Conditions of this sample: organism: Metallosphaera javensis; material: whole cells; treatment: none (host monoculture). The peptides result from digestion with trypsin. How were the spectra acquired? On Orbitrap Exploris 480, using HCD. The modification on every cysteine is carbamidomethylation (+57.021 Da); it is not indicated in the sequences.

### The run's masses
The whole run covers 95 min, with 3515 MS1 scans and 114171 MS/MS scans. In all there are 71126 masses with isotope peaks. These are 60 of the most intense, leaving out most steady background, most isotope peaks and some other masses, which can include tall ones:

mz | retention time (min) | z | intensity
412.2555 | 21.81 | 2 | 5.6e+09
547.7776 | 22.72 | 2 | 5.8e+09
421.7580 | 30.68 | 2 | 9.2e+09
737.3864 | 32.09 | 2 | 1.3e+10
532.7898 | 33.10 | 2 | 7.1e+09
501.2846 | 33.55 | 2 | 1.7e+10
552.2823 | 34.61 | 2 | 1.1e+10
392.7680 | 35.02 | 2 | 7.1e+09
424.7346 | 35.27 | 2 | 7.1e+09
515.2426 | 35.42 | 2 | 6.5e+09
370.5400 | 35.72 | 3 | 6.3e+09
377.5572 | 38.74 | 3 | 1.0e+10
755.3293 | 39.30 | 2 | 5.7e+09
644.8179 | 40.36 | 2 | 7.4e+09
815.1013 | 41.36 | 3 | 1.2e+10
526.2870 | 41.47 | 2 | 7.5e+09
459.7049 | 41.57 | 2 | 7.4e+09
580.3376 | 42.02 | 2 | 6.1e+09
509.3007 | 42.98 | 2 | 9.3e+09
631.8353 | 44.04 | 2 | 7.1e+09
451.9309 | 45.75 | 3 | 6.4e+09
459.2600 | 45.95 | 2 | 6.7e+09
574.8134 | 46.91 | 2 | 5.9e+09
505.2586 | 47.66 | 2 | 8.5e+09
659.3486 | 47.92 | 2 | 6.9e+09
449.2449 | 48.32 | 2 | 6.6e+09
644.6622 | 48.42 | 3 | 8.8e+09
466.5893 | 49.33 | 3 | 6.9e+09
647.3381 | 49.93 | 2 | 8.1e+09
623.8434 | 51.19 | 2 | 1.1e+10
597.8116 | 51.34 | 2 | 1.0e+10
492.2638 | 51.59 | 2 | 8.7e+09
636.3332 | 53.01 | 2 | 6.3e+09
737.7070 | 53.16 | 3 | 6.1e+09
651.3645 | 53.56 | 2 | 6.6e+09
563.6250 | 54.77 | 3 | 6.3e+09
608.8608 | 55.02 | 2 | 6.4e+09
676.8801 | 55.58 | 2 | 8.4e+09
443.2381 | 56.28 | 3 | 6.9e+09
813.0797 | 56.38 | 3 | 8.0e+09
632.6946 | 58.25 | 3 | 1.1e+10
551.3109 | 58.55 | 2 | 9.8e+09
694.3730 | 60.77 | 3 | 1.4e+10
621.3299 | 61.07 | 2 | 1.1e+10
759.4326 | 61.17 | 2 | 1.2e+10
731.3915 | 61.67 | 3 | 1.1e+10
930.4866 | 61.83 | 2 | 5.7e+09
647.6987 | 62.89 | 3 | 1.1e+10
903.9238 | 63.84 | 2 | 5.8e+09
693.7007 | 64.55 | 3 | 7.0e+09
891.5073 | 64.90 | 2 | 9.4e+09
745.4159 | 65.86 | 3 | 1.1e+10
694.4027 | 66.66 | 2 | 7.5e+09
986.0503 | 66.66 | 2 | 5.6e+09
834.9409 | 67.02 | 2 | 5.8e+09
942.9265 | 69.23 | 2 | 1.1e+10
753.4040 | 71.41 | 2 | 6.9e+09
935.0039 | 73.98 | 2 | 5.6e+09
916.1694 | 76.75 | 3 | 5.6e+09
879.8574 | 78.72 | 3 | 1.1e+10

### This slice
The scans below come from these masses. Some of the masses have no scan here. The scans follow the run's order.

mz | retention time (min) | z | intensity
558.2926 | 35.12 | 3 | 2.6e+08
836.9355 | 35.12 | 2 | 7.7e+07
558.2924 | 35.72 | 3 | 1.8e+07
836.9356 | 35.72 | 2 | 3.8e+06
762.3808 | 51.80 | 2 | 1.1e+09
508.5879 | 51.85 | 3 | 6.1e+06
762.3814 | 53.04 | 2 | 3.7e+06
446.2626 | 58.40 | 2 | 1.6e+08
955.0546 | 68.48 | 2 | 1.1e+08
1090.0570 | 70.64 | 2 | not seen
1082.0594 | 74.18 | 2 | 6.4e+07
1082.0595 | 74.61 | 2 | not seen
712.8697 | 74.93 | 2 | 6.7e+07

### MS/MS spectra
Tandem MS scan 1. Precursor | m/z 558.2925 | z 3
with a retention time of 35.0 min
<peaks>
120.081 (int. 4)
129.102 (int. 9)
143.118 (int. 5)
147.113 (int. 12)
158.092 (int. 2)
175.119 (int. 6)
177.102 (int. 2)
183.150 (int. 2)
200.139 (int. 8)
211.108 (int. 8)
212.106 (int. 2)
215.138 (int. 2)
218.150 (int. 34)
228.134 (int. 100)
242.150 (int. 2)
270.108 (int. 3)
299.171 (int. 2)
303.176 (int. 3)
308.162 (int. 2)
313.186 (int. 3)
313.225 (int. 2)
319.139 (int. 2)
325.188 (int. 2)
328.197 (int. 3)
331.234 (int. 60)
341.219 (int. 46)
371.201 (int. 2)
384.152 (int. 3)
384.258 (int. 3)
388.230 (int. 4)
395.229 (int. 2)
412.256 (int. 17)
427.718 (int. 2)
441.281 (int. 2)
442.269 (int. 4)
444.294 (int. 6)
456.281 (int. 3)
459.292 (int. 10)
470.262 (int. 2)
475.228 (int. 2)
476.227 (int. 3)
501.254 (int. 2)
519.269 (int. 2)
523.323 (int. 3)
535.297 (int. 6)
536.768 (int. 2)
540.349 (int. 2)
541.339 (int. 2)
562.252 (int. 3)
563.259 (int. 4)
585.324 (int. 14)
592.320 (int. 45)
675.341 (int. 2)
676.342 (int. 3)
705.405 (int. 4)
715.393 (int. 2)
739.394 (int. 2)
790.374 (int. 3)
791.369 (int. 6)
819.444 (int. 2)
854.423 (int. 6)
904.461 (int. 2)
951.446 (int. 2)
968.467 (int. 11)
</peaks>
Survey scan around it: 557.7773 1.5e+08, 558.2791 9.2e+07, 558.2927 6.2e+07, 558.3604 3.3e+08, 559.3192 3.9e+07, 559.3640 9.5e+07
Candidate sequences:
1. LEK(+14.02)AEPGDNIGFNVR (confidence 55%)
2. LE(+14.02)KAEPGDNIGFNVR (confidence 20%)
3. LEKAE(+14.02)PGDNIGFNVR (confidence 15%)
Too few site-determining ions to place the modification firmly.
Assignments (best match): 120.081 is imm. F, 158.092 is y(1)-NH3, 175.119 is y(1), 215.138 is a(2), 270.108 is PGD internal, 319.139 is GFN internal, 371.201 is y(3)-NH3, 384.152 is PGDN internal, 388.230 is y(3), 427.718 is b(8)(2+), 456.281 is b(4), 476.227 is b(9)-NH3(2+), 535.297 is y(4), 585.324 is b(5), 592.320 is y(5), 705.405 is y(6), 739.394 is b(7), 819.444 is y(7), 854.423 is b(8), 951.446 is b(9)-NH3, 968.467 is b(9)

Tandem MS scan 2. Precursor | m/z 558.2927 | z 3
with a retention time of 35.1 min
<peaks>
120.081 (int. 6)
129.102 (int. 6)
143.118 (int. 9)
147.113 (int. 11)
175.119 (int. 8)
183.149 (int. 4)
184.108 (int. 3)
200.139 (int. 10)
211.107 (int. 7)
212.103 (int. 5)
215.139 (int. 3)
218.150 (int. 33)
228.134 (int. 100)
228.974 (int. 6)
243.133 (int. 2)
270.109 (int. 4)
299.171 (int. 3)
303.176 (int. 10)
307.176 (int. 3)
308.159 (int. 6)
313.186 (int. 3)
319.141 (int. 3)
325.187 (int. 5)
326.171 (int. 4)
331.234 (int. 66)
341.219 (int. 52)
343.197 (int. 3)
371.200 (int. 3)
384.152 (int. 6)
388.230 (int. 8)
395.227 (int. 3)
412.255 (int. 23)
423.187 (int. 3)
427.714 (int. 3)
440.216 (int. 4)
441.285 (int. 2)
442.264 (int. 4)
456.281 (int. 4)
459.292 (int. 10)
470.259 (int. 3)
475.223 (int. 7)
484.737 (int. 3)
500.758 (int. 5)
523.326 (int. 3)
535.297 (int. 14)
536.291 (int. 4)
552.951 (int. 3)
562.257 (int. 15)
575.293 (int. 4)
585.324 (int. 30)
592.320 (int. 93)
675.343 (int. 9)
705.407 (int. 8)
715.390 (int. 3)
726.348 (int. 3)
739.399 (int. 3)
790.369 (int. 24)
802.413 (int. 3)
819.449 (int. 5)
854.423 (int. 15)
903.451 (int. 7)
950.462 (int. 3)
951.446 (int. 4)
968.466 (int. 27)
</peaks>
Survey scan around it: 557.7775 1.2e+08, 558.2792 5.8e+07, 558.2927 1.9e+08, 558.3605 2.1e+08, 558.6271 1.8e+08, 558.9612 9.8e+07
Candidate sequences:
1. LEK(+14.02)AEPGDNIGFNVR (confidence 65%)
2. LEKAE(+14.02)PGDNIGFNVR (confidence 20%)
Too few site-determining ions to place the modification firmly.
Assignments (best match): 120.081 is imm. F, 175.119 is y(1), 215.139 is a(2), 243.133 is b(2), 270.109 is PGD internal, 319.141 is GFN internal, 325.187 is EK(+14.02)A-H2O internal, 343.197 is EK(+14.02)A internal, 371.200 is y(3)-NH3, 384.152 is PGDN internal, 388.230 is y(3), 427.714 is b(8)(2+), 456.281 is b(4), 484.737 is b(9)(2+), 535.297 is y(4), 575.293 is y(5)-NH3, 585.324 is b(5), 592.320 is y(5), 705.407 is y(6), 739.399 is b(7), 802.413 is y(7)-NH3, 819.449 is y(7), 854.423 is b(8), 950.462 is b(9)-H2O, 951.446 is b(9)-NH3, 968.466 is b(9)

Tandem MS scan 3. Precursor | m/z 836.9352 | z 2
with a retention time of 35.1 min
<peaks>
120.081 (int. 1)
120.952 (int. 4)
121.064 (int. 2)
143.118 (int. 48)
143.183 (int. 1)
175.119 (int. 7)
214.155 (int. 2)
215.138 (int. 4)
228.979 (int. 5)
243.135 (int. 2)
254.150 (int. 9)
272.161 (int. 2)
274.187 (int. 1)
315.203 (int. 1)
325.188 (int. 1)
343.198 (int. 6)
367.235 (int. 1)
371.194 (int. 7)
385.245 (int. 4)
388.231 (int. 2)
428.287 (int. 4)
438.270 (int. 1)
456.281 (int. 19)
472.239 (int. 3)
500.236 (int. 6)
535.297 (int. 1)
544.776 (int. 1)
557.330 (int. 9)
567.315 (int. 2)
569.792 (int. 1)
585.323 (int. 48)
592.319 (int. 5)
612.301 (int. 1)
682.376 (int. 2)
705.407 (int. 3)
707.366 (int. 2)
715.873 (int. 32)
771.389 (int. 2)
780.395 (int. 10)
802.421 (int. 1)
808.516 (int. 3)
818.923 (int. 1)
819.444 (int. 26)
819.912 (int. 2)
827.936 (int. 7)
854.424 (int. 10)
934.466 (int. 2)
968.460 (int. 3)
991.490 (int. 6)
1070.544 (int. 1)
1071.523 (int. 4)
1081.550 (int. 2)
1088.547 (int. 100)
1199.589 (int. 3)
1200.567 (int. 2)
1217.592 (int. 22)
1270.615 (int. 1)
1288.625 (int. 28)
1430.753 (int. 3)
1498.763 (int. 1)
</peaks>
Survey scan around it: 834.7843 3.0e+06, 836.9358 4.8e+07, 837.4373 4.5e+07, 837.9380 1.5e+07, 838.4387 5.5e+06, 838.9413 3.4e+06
Candidate sequences:
1. LEK(+14.02)AEPGDNIGFNVR (confidence 90%)
Assignments: 120.081 is imm. F, 175.119 is y(1), 214.155 is K(+14.02)A internal, 215.138 is a(2), 243.135 is b(2), 254.150 is EK(+14.02)-H2O internal, 272.161 is EK(+14.02) internal, 274.187 is y(2), 325.188 is EK(+14.02)A-H2O internal, 343.198 is EK(+14.02)A internal, 367.235 is b(3)-H2O, 385.245 is b(3), 388.231 is y(3), 428.287 is a(4), 438.270 is b(4)-H2O, 456.281 is b(4), 472.239 is EK(+14.02)AE internal, 535.297 is y(4), 544.776 is y(10)(2+), 557.330 is a(5), 567.315 is b(5)-H2O, 569.792 is b(11)(2+), 585.323 is b(5), 592.319 is y(5), 682.376 is b(6), 705.407 is y(6), 707.366 is y(13)-NH3(2+), 715.873 is y(13)(2+), 771.389 is y(14)-H2O(2+), 780.395 is y(14)(2+), 802.421 is y(7)-NH3, 819.444 is y(7), 827.936 is p-H2O(2+), 854.424 is b(8), 934.466 is y(8), 968.460 is b(9), 991.490 is y(9), 1070.544 is y(10)-H2O, 1071.523 is y(10)-NH3, 1081.550 is b(10), 1088.547 is y(10), 1199.589 is y(11)-H2O, 1200.567 is y(11)-NH3, 1217.592 is y(11), 1270.615 is y(12)-H2O, 1288.625 is y(12), 1498.763 is b(14)

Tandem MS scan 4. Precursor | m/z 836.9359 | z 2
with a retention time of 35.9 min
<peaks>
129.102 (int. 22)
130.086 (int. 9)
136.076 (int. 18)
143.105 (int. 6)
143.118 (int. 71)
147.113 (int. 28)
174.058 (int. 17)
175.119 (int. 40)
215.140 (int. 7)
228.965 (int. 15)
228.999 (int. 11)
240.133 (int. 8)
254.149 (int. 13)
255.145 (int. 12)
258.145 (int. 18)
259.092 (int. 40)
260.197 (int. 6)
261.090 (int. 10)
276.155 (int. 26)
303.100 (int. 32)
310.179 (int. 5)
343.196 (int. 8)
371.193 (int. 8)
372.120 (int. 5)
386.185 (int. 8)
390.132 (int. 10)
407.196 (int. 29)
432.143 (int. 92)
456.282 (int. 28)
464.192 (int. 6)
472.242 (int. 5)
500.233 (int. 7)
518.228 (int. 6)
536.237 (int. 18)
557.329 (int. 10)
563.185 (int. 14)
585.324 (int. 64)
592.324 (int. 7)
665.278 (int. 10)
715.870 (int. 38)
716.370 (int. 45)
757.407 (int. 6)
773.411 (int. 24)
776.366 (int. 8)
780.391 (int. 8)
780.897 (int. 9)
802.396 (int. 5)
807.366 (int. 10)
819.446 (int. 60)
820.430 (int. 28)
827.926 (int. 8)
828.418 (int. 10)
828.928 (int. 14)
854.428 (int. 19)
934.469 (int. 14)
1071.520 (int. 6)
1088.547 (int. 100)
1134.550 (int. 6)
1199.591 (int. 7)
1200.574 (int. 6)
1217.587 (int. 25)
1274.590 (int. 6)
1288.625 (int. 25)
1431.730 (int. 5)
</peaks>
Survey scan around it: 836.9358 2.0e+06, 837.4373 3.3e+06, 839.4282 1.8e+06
Same precursor as scan 3. Shared peaks include scan 3's y(5), y(7), y(8), y(10), y(11), y(12), y(13)(2+) and y(14)(2+).
Candidate sequences:
1. LEK(+14.02)AEPGDNIGFNVR (confidence 90%)
Assignments: 175.119 is y(1), 215.140 is a(2), 343.196 is EK(+14.02)A internal, 456.282 is b(4), 472.242 is EK(+14.02)AE internal, 557.329 is a(5), 585.324 is b(5), 592.324 is y(5), 715.870 is y(13)(2+), 716.370 is y(13)(2+) M+1, 780.391 is y(14)(2+), 780.897 is y(14)(2+) M+1, 819.446 is y(7), 827.926 is p-H2O(2+), 828.418 is p-NH3(2+), 854.428 is b(8), 934.469 is y(8), 1071.520 is y(10)-NH3, 1088.547 is y(10), 1199.591 is y(11)-H2O, 1200.574 is y(11)-NH3, 1217.587 is y(11), 1288.625 is y(12)

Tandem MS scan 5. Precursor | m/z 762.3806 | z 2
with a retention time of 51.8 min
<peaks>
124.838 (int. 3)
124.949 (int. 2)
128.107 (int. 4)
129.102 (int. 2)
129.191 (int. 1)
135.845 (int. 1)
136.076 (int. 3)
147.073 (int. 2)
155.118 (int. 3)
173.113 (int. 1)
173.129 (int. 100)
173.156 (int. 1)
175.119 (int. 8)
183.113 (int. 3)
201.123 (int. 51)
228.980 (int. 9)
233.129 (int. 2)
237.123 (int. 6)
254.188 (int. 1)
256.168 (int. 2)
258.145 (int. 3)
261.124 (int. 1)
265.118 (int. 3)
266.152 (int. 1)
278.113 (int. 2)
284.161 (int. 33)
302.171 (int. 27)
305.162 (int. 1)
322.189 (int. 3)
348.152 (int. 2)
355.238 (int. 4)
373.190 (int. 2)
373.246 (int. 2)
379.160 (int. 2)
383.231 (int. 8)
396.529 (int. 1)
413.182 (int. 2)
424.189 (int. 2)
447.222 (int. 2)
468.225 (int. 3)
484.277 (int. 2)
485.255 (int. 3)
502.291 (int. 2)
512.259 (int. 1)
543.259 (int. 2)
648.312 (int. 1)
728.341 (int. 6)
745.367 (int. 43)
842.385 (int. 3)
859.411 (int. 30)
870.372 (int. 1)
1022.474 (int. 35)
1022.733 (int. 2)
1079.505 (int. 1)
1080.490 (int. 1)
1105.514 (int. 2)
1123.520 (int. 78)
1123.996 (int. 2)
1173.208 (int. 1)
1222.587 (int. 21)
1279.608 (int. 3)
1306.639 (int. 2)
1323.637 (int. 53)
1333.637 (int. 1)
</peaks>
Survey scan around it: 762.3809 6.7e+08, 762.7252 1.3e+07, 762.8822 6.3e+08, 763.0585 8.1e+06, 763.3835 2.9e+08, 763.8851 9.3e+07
Candidate sequences:
1. TVTVTYNPYYFR (confidence 99%)
Assignments: 136.076 is imm. Y, 173.129 is a(2), 175.119 is y(1), 183.113 is b(2)-H2O, 201.123 is b(2), 233.129 is PY-CO internal, 237.123 is TY-CO internal, 261.124 is PY internal, 265.118 is TY internal, 278.113 is YN internal, 284.161 is b(3)-H2O, 302.171 is b(3), 305.162 is y(2)-NH3, 322.189 is y(2), 379.160 is TYN internal, 383.231 is b(4)-H2O, 424.189 is PYY internal, 468.225 is y(3)-NH3, 484.277 is b(5)-H2O, 485.255 is y(3), 502.291 is b(5), 648.312 is y(4), 728.341 is y(5)-NH3, 745.367 is y(5), 842.385 is y(6)-NH3, 859.411 is y(6), 1022.474 is y(7), 1105.514 is y(8)-H2O, 1123.520 is y(8), 1222.587 is y(9), 1323.637 is y(10)

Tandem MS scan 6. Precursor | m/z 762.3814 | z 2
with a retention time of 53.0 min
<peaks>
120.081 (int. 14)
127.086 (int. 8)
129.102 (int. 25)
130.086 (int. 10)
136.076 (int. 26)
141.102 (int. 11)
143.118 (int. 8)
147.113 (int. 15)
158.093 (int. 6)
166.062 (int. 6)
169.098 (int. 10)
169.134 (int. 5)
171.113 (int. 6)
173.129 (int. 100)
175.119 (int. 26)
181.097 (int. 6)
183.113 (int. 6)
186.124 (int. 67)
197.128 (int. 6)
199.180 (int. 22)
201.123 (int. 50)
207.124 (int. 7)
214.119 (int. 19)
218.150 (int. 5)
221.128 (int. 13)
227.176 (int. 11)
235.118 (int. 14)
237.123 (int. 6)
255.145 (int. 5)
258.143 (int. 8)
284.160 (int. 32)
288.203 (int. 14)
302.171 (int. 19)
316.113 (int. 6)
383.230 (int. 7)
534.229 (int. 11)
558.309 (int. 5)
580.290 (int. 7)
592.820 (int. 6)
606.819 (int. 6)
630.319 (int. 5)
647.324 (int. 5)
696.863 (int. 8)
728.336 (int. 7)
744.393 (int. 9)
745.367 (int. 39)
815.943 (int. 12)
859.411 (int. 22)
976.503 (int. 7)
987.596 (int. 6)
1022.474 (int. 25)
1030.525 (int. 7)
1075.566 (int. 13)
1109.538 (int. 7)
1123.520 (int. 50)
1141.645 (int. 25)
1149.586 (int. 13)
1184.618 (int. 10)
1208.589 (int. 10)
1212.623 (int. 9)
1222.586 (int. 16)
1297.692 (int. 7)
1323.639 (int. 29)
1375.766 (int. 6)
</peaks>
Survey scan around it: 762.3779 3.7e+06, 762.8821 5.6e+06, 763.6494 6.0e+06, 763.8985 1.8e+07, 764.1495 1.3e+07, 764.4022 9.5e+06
The same precursor as scan 5. Shared peaks include that scan's b(3), y(1), y(5), y(6), y(7), y(8), y(9) and y(10).
Candidate sequences:
1. TVTVTYNPYYFR (confidence 99%)
Assignments: 120.081 is imm. F, 136.076 is imm. Y, 158.093 is y(1)-NH3, 173.129 is a(2), 175.119 is y(1), 183.113 is b(2)-H2O, 201.123 is b(2), 284.160 is b(3)-H2O, 302.171 is b(3), 383.230 is b(4)-H2O, 728.336 is y(5)-NH3, 745.367 is y(5), 859.411 is y(6), 1022.474 is y(7), 1123.520 is y(8), 1222.586 is y(9), 1323.639 is y(10)

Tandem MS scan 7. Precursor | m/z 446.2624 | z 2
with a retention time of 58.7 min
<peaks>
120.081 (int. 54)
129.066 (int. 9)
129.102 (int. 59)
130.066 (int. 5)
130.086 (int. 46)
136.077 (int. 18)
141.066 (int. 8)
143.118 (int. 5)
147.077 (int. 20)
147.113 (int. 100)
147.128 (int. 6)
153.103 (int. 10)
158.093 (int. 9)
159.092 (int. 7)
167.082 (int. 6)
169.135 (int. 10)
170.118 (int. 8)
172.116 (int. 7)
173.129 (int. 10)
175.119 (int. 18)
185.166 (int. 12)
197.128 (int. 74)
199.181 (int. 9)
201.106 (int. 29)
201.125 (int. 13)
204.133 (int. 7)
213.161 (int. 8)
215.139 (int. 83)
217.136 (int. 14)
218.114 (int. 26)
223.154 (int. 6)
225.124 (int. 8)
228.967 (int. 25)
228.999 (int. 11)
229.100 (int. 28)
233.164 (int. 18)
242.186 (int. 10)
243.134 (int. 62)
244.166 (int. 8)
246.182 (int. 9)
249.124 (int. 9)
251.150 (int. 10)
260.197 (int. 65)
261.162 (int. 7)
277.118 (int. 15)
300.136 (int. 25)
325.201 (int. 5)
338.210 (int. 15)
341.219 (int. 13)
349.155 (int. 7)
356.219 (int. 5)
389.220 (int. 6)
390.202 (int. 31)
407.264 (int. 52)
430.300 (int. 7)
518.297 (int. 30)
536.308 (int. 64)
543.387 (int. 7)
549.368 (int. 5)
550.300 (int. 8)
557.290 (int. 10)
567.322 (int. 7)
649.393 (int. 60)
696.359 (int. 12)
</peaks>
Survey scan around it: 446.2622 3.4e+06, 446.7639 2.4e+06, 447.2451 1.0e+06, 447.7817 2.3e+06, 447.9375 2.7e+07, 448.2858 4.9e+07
Candidate sequences:
1. ELFLELK (confidence 30%)
Assignments: 120.081 is imm. F, 129.102 is y(1)-H2O, 130.086 is y(1)-NH3, 147.113 is y(1), 215.139 is a(2), 225.124 is b(2)-H2O, 242.186 is y(2)-H2O, 243.134 is b(2), 260.197 is y(2), 325.201 is y(5)(2+), 338.210 is LEL-H2O internal, 356.219 is LEL internal, 390.202 is b(3), 649.393 is y(5)

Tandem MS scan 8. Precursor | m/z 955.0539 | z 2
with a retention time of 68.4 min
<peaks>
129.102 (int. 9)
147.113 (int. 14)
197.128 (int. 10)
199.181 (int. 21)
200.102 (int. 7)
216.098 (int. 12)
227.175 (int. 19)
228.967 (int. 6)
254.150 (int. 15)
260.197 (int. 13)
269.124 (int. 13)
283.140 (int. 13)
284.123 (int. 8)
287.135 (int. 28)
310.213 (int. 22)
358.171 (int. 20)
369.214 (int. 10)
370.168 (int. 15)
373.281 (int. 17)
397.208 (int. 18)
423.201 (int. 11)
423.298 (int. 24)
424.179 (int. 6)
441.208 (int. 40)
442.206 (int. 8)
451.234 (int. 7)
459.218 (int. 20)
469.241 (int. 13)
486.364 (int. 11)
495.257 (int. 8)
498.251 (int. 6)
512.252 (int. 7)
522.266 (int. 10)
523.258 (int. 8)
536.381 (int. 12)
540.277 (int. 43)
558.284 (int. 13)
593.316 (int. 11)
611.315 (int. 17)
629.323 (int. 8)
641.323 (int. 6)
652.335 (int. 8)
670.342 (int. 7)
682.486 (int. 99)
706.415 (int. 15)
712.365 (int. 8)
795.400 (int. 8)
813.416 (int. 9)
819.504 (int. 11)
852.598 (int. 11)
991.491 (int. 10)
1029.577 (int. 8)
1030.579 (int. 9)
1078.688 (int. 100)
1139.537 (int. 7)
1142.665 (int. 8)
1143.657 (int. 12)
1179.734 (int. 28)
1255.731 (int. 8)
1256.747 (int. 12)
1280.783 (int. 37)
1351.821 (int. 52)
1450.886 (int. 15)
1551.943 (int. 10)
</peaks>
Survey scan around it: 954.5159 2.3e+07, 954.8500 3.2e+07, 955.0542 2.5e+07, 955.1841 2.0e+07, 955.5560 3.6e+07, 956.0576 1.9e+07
Candidate sequences:
1. ASQATVATTPEGIPVIILK (confidence 99%)
Assignments: 129.102 is y(1)-H2O, 147.113 is y(1), 197.128 is PV internal, 199.181 is II-CO internal, 200.102 is QA internal, 216.098 is SQ internal, 227.175 is II internal, 260.197 is y(2), 269.124 is b(3)-H2O, 284.123 is PEG internal, 287.135 is b(3), 310.213 is IPV internal, 358.171 is b(4), 373.281 is y(3), 397.208 is PEGI internal, 423.298 is IPVI internal, 441.208 is b(5)-H2O, 459.218 is b(5), 486.364 is y(4), 536.381 is PVIIL internal, 540.277 is b(6)-H2O, 558.284 is b(6), 611.315 is b(7)-H2O, 629.323 is b(7), 682.486 is y(6), 712.365 is b(8)-H2O, 813.416 is b(9)-H2O, 852.598 is y(8), 1078.688 is y(10), 1179.734 is y(11), 1280.783 is y(12), 1351.821 is y(13), 1450.886 is y(14), 1551.943 is y(15)

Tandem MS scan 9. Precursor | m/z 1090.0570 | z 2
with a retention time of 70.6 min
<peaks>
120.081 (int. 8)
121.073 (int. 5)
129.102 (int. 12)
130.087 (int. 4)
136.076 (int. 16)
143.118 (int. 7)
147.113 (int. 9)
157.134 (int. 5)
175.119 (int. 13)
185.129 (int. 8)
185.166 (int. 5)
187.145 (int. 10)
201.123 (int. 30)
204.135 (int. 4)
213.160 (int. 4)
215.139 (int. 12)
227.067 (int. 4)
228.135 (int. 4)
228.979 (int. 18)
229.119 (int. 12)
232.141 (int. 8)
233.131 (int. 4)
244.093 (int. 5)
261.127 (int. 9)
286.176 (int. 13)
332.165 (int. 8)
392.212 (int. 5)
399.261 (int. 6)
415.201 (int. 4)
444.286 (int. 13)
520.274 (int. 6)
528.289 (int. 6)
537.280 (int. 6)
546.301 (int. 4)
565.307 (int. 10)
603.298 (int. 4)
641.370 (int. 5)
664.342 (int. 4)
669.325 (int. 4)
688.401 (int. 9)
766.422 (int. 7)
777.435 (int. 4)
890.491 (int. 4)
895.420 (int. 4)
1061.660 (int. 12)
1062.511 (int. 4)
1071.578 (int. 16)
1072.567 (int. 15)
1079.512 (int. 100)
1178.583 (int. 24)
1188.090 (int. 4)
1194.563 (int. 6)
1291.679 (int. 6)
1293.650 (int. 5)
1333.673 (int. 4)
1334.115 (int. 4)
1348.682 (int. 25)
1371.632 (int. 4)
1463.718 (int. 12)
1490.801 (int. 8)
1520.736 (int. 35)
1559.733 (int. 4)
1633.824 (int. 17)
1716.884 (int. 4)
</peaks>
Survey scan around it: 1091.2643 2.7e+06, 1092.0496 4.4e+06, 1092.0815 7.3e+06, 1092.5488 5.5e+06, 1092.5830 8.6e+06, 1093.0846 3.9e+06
Candidate sequences:
1. TIALM(+15.99)LGDGLVPSSGGEGYLGR (confidence 99%)
Assignments: 136.076 is imm. Y, 157.134 is IA-CO internal, 175.119 is y(1), 185.129 is IA internal, 185.166 is LV-CO internal, 187.145 is a(2), 213.160 is LV internal, 215.139 is b(2), 232.141 is y(2), 233.131 is LM(+15.99)-CO internal, 244.093 is GGE internal, 261.127 is LM(+15.99) internal, 286.176 is b(3), 332.165 is ALM(+15.99) internal, 399.261 is b(4), 528.289 is b(5)-H2O, 546.301 is b(5), 565.307 is y(5), 641.370 is b(6)-H2O, 895.420 is y(9), 1079.512 is y(11), 1178.583 is y(12), 1291.679 is y(13), 1348.682 is y(14), 1463.718 is y(15), 1520.736 is y(16), 1633.824 is y(17)

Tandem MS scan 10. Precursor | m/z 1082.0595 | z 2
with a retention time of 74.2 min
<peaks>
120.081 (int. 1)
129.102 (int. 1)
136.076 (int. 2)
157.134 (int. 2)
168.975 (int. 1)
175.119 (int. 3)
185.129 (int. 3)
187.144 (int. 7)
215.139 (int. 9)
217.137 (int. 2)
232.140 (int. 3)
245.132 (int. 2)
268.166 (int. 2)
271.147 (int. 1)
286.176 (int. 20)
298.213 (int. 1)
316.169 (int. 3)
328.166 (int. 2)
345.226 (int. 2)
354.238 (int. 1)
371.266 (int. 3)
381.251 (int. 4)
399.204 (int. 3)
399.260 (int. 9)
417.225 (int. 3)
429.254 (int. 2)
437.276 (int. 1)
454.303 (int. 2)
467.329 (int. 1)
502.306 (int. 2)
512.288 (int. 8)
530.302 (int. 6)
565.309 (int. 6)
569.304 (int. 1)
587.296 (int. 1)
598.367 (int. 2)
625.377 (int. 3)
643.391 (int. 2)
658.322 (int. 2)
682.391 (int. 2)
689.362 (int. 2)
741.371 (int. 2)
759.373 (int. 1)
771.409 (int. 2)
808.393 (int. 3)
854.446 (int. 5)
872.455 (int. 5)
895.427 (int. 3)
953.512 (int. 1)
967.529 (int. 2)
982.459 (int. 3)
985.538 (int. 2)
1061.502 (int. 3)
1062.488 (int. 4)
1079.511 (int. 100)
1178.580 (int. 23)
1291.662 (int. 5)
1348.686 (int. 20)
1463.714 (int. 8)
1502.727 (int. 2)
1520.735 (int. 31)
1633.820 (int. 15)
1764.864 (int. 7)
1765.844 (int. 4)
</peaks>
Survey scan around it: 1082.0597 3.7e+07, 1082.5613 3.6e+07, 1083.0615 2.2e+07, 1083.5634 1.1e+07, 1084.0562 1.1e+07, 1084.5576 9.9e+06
Against scan 9, the neutral mass is about 15.99 Da lighter. Shared peaks include that scan's y(9), y(11), y(12), y(13), y(14), y(15), y(16) and y(17). Moved by the same mass: scan 9's b(5) to 530.302.
Candidate sequences:
1. TIALMLGDGLVPSSGGEGYLGR (confidence 99%)
Assignments: 136.076 is imm. Y, 157.134 is IA-CO internal, 175.119 is y(1), 185.129 is IA internal, 187.144 is a(2), 215.139 is b(2), 217.137 is LM-CO internal, 232.140 is y(2), 245.132 is LM internal, 268.166 is b(3)-H2O, 286.176 is b(3), 298.213 is IAL internal, 316.169 is ALM internal, 345.226 is y(3), 371.266 is a(4), 381.251 is b(4)-H2O, 399.260 is b(4), 429.254 is IALM internal, 502.306 is a(5), 512.288 is b(5)-H2O, 530.302 is b(5), 565.309 is y(5), 625.377 is b(6)-H2O, 643.391 is b(6), 682.391 is b(7)-H2O, 808.393 is y(8), 854.446 is b(9)-H2O, 872.455 is b(9), 895.427 is y(9), 967.529 is b(10)-H2O, 982.459 is y(10), 985.538 is b(10), 1061.502 is y(11)-H2O, 1062.488 is y(11)-NH3, 1079.511 is y(11), 1178.580 is y(12), 1291.662 is y(13), 1348.686 is y(14), 1463.714 is y(15), 1502.727 is y(16)-H2O, 1520.735 is y(16), 1633.820 is y(17), 1764.864 is y(18)

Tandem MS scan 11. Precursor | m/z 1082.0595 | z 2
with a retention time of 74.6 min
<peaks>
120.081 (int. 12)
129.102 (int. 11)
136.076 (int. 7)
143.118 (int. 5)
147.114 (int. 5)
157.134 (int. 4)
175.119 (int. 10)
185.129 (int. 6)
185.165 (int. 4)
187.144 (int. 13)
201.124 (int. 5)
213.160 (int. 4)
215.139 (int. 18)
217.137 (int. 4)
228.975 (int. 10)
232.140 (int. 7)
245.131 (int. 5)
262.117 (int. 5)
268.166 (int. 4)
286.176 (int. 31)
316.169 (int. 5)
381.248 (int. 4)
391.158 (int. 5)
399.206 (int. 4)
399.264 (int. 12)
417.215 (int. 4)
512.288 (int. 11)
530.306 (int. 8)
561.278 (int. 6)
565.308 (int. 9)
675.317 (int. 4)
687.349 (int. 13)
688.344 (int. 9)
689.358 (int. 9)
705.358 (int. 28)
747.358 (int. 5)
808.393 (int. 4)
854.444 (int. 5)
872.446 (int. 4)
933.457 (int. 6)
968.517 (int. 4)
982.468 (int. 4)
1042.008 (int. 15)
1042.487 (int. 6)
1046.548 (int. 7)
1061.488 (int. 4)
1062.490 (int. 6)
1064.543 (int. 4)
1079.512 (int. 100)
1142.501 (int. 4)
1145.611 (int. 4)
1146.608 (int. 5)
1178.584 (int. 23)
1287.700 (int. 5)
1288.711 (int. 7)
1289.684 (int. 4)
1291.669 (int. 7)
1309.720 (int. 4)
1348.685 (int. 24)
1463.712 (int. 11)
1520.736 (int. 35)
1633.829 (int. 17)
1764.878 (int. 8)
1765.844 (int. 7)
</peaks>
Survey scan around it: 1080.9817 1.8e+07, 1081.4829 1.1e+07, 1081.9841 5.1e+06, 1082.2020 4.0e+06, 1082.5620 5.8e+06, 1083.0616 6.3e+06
Same precursor as scan 10 and at about the same time. Shared peaks include scan 10's y(11), y(12), y(13), y(14), y(15), y(16), y(17) and y(18).
Candidate sequences:
1. TIALMLGDGLVPSSGGEGYLGR (confidence 99%)
Assignments: 136.076 is imm. Y, 157.134 is IA-CO internal, 175.119 is y(1), 185.129 is IA internal, 185.165 is LV-CO internal, 187.144 is a(2), 213.160 is LV internal, 215.139 is b(2), 217.137 is LM-CO internal, 232.140 is y(2), 245.131 is LM internal, 268.166 is b(3)-H2O, 286.176 is b(3), 316.169 is ALM internal, 381.248 is b(4)-H2O, 399.264 is b(4), 512.288 is b(5)-H2O, 530.306 is b(5), 565.308 is y(5), 808.393 is y(8), 854.444 is b(9)-H2O, 872.446 is b(9), 982.468 is y(10), 1061.488 is y(11)-H2O, 1062.490 is y(11)-NH3, 1079.512 is y(11), 1178.584 is y(12), 1291.669 is y(13), 1348.685 is y(14), 1463.712 is y(15), 1520.736 is y(16), 1633.829 is y(17), 1764.878 is y(18)

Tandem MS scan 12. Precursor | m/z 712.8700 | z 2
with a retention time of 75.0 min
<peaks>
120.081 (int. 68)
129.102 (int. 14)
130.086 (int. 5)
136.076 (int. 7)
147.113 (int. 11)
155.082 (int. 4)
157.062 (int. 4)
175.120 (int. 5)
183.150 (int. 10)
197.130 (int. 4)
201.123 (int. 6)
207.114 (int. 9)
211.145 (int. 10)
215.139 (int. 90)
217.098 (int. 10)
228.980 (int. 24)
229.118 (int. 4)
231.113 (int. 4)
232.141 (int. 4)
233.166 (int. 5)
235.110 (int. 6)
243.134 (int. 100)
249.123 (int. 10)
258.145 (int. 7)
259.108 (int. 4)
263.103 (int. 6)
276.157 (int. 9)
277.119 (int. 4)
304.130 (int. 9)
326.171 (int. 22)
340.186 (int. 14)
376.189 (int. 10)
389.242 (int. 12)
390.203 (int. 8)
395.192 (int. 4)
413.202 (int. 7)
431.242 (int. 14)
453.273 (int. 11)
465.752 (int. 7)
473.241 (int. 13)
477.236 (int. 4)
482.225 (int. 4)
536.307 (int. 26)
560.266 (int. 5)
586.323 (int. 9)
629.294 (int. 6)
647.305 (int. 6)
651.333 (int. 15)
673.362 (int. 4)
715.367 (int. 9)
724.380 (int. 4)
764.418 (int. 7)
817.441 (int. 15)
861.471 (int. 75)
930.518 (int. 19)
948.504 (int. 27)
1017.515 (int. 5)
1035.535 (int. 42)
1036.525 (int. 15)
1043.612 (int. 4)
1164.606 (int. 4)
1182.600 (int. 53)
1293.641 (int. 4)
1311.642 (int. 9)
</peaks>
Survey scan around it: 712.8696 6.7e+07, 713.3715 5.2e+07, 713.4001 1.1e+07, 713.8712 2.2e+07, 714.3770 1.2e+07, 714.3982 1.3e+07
Candidate sequences:
1. IEFSSPLDFLEK (confidence 99%)
Assignments: 120.081 is imm. F, 129.102 is y(1)-H2O, 130.086 is y(1)-NH3, 147.113 is y(1), 183.150 is PL-CO internal, 201.123 is LD-CO internal, 207.114 is FS-CO internal, 211.145 is PL internal, 215.139 is a(2), 217.098 is FS-H2O internal, 229.118 is LD internal, 235.110 is FS internal, 243.134 is b(2), 249.123 is EF-CO internal, 258.145 is y(2)-H2O, 259.108 is EF-H2O internal, 263.103 is DF internal, 276.157 is y(2), 277.119 is EF internal, 326.171 is PLD internal, 376.189 is LDF internal, 389.242 is y(3), 390.203 is b(3), 413.202 is SPLD internal, 431.242 is y(7)(2+), 465.752 is y(8)-H2O(2+), 473.241 is PLDF internal, 477.236 is b(4), 536.307 is y(4), 586.323 is PLDFL internal, 651.333 is y(5), 715.367 is PLDFLE internal, 764.418 is y(6), 861.471 is y(7), 948.504 is y(8), 1017.515 is y(9)-H2O, 1035.535 is y(9), 1164.606 is y(10)-H2O, 1182.600 is y(10), 1293.641 is y(11)-H2O, 1311.642 is y(11)

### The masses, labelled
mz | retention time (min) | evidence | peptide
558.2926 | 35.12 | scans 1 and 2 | LEK(+14.02)AEPGDNIGFNVR (site uncertain)
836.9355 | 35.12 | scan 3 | LEK(+14.02)AEPGDNIGFNVR
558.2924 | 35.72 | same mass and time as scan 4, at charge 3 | LEK(+14.02)AEPGDNIGFNVR
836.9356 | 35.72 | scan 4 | LEK(+14.02)AEPGDNIGFNVR
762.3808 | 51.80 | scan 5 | TVTVTYNPYYFR
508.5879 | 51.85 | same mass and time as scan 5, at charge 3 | TVTVTYNPYYFR
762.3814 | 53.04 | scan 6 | TVTVTYNPYYFR
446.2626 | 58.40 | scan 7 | ELFLELK (only a guess)
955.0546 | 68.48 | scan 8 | ASQATVATTPEGIPVIILK
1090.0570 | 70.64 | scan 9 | TIALM(+15.99)LGDGLVPSSGGEGYLGR
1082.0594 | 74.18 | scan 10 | TIALMLGDGLVPSSGGEGYLGR
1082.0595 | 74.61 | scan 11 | TIALMLGDGLVPSSGGEGYLGR
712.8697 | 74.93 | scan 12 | IEFSSPLDFLEK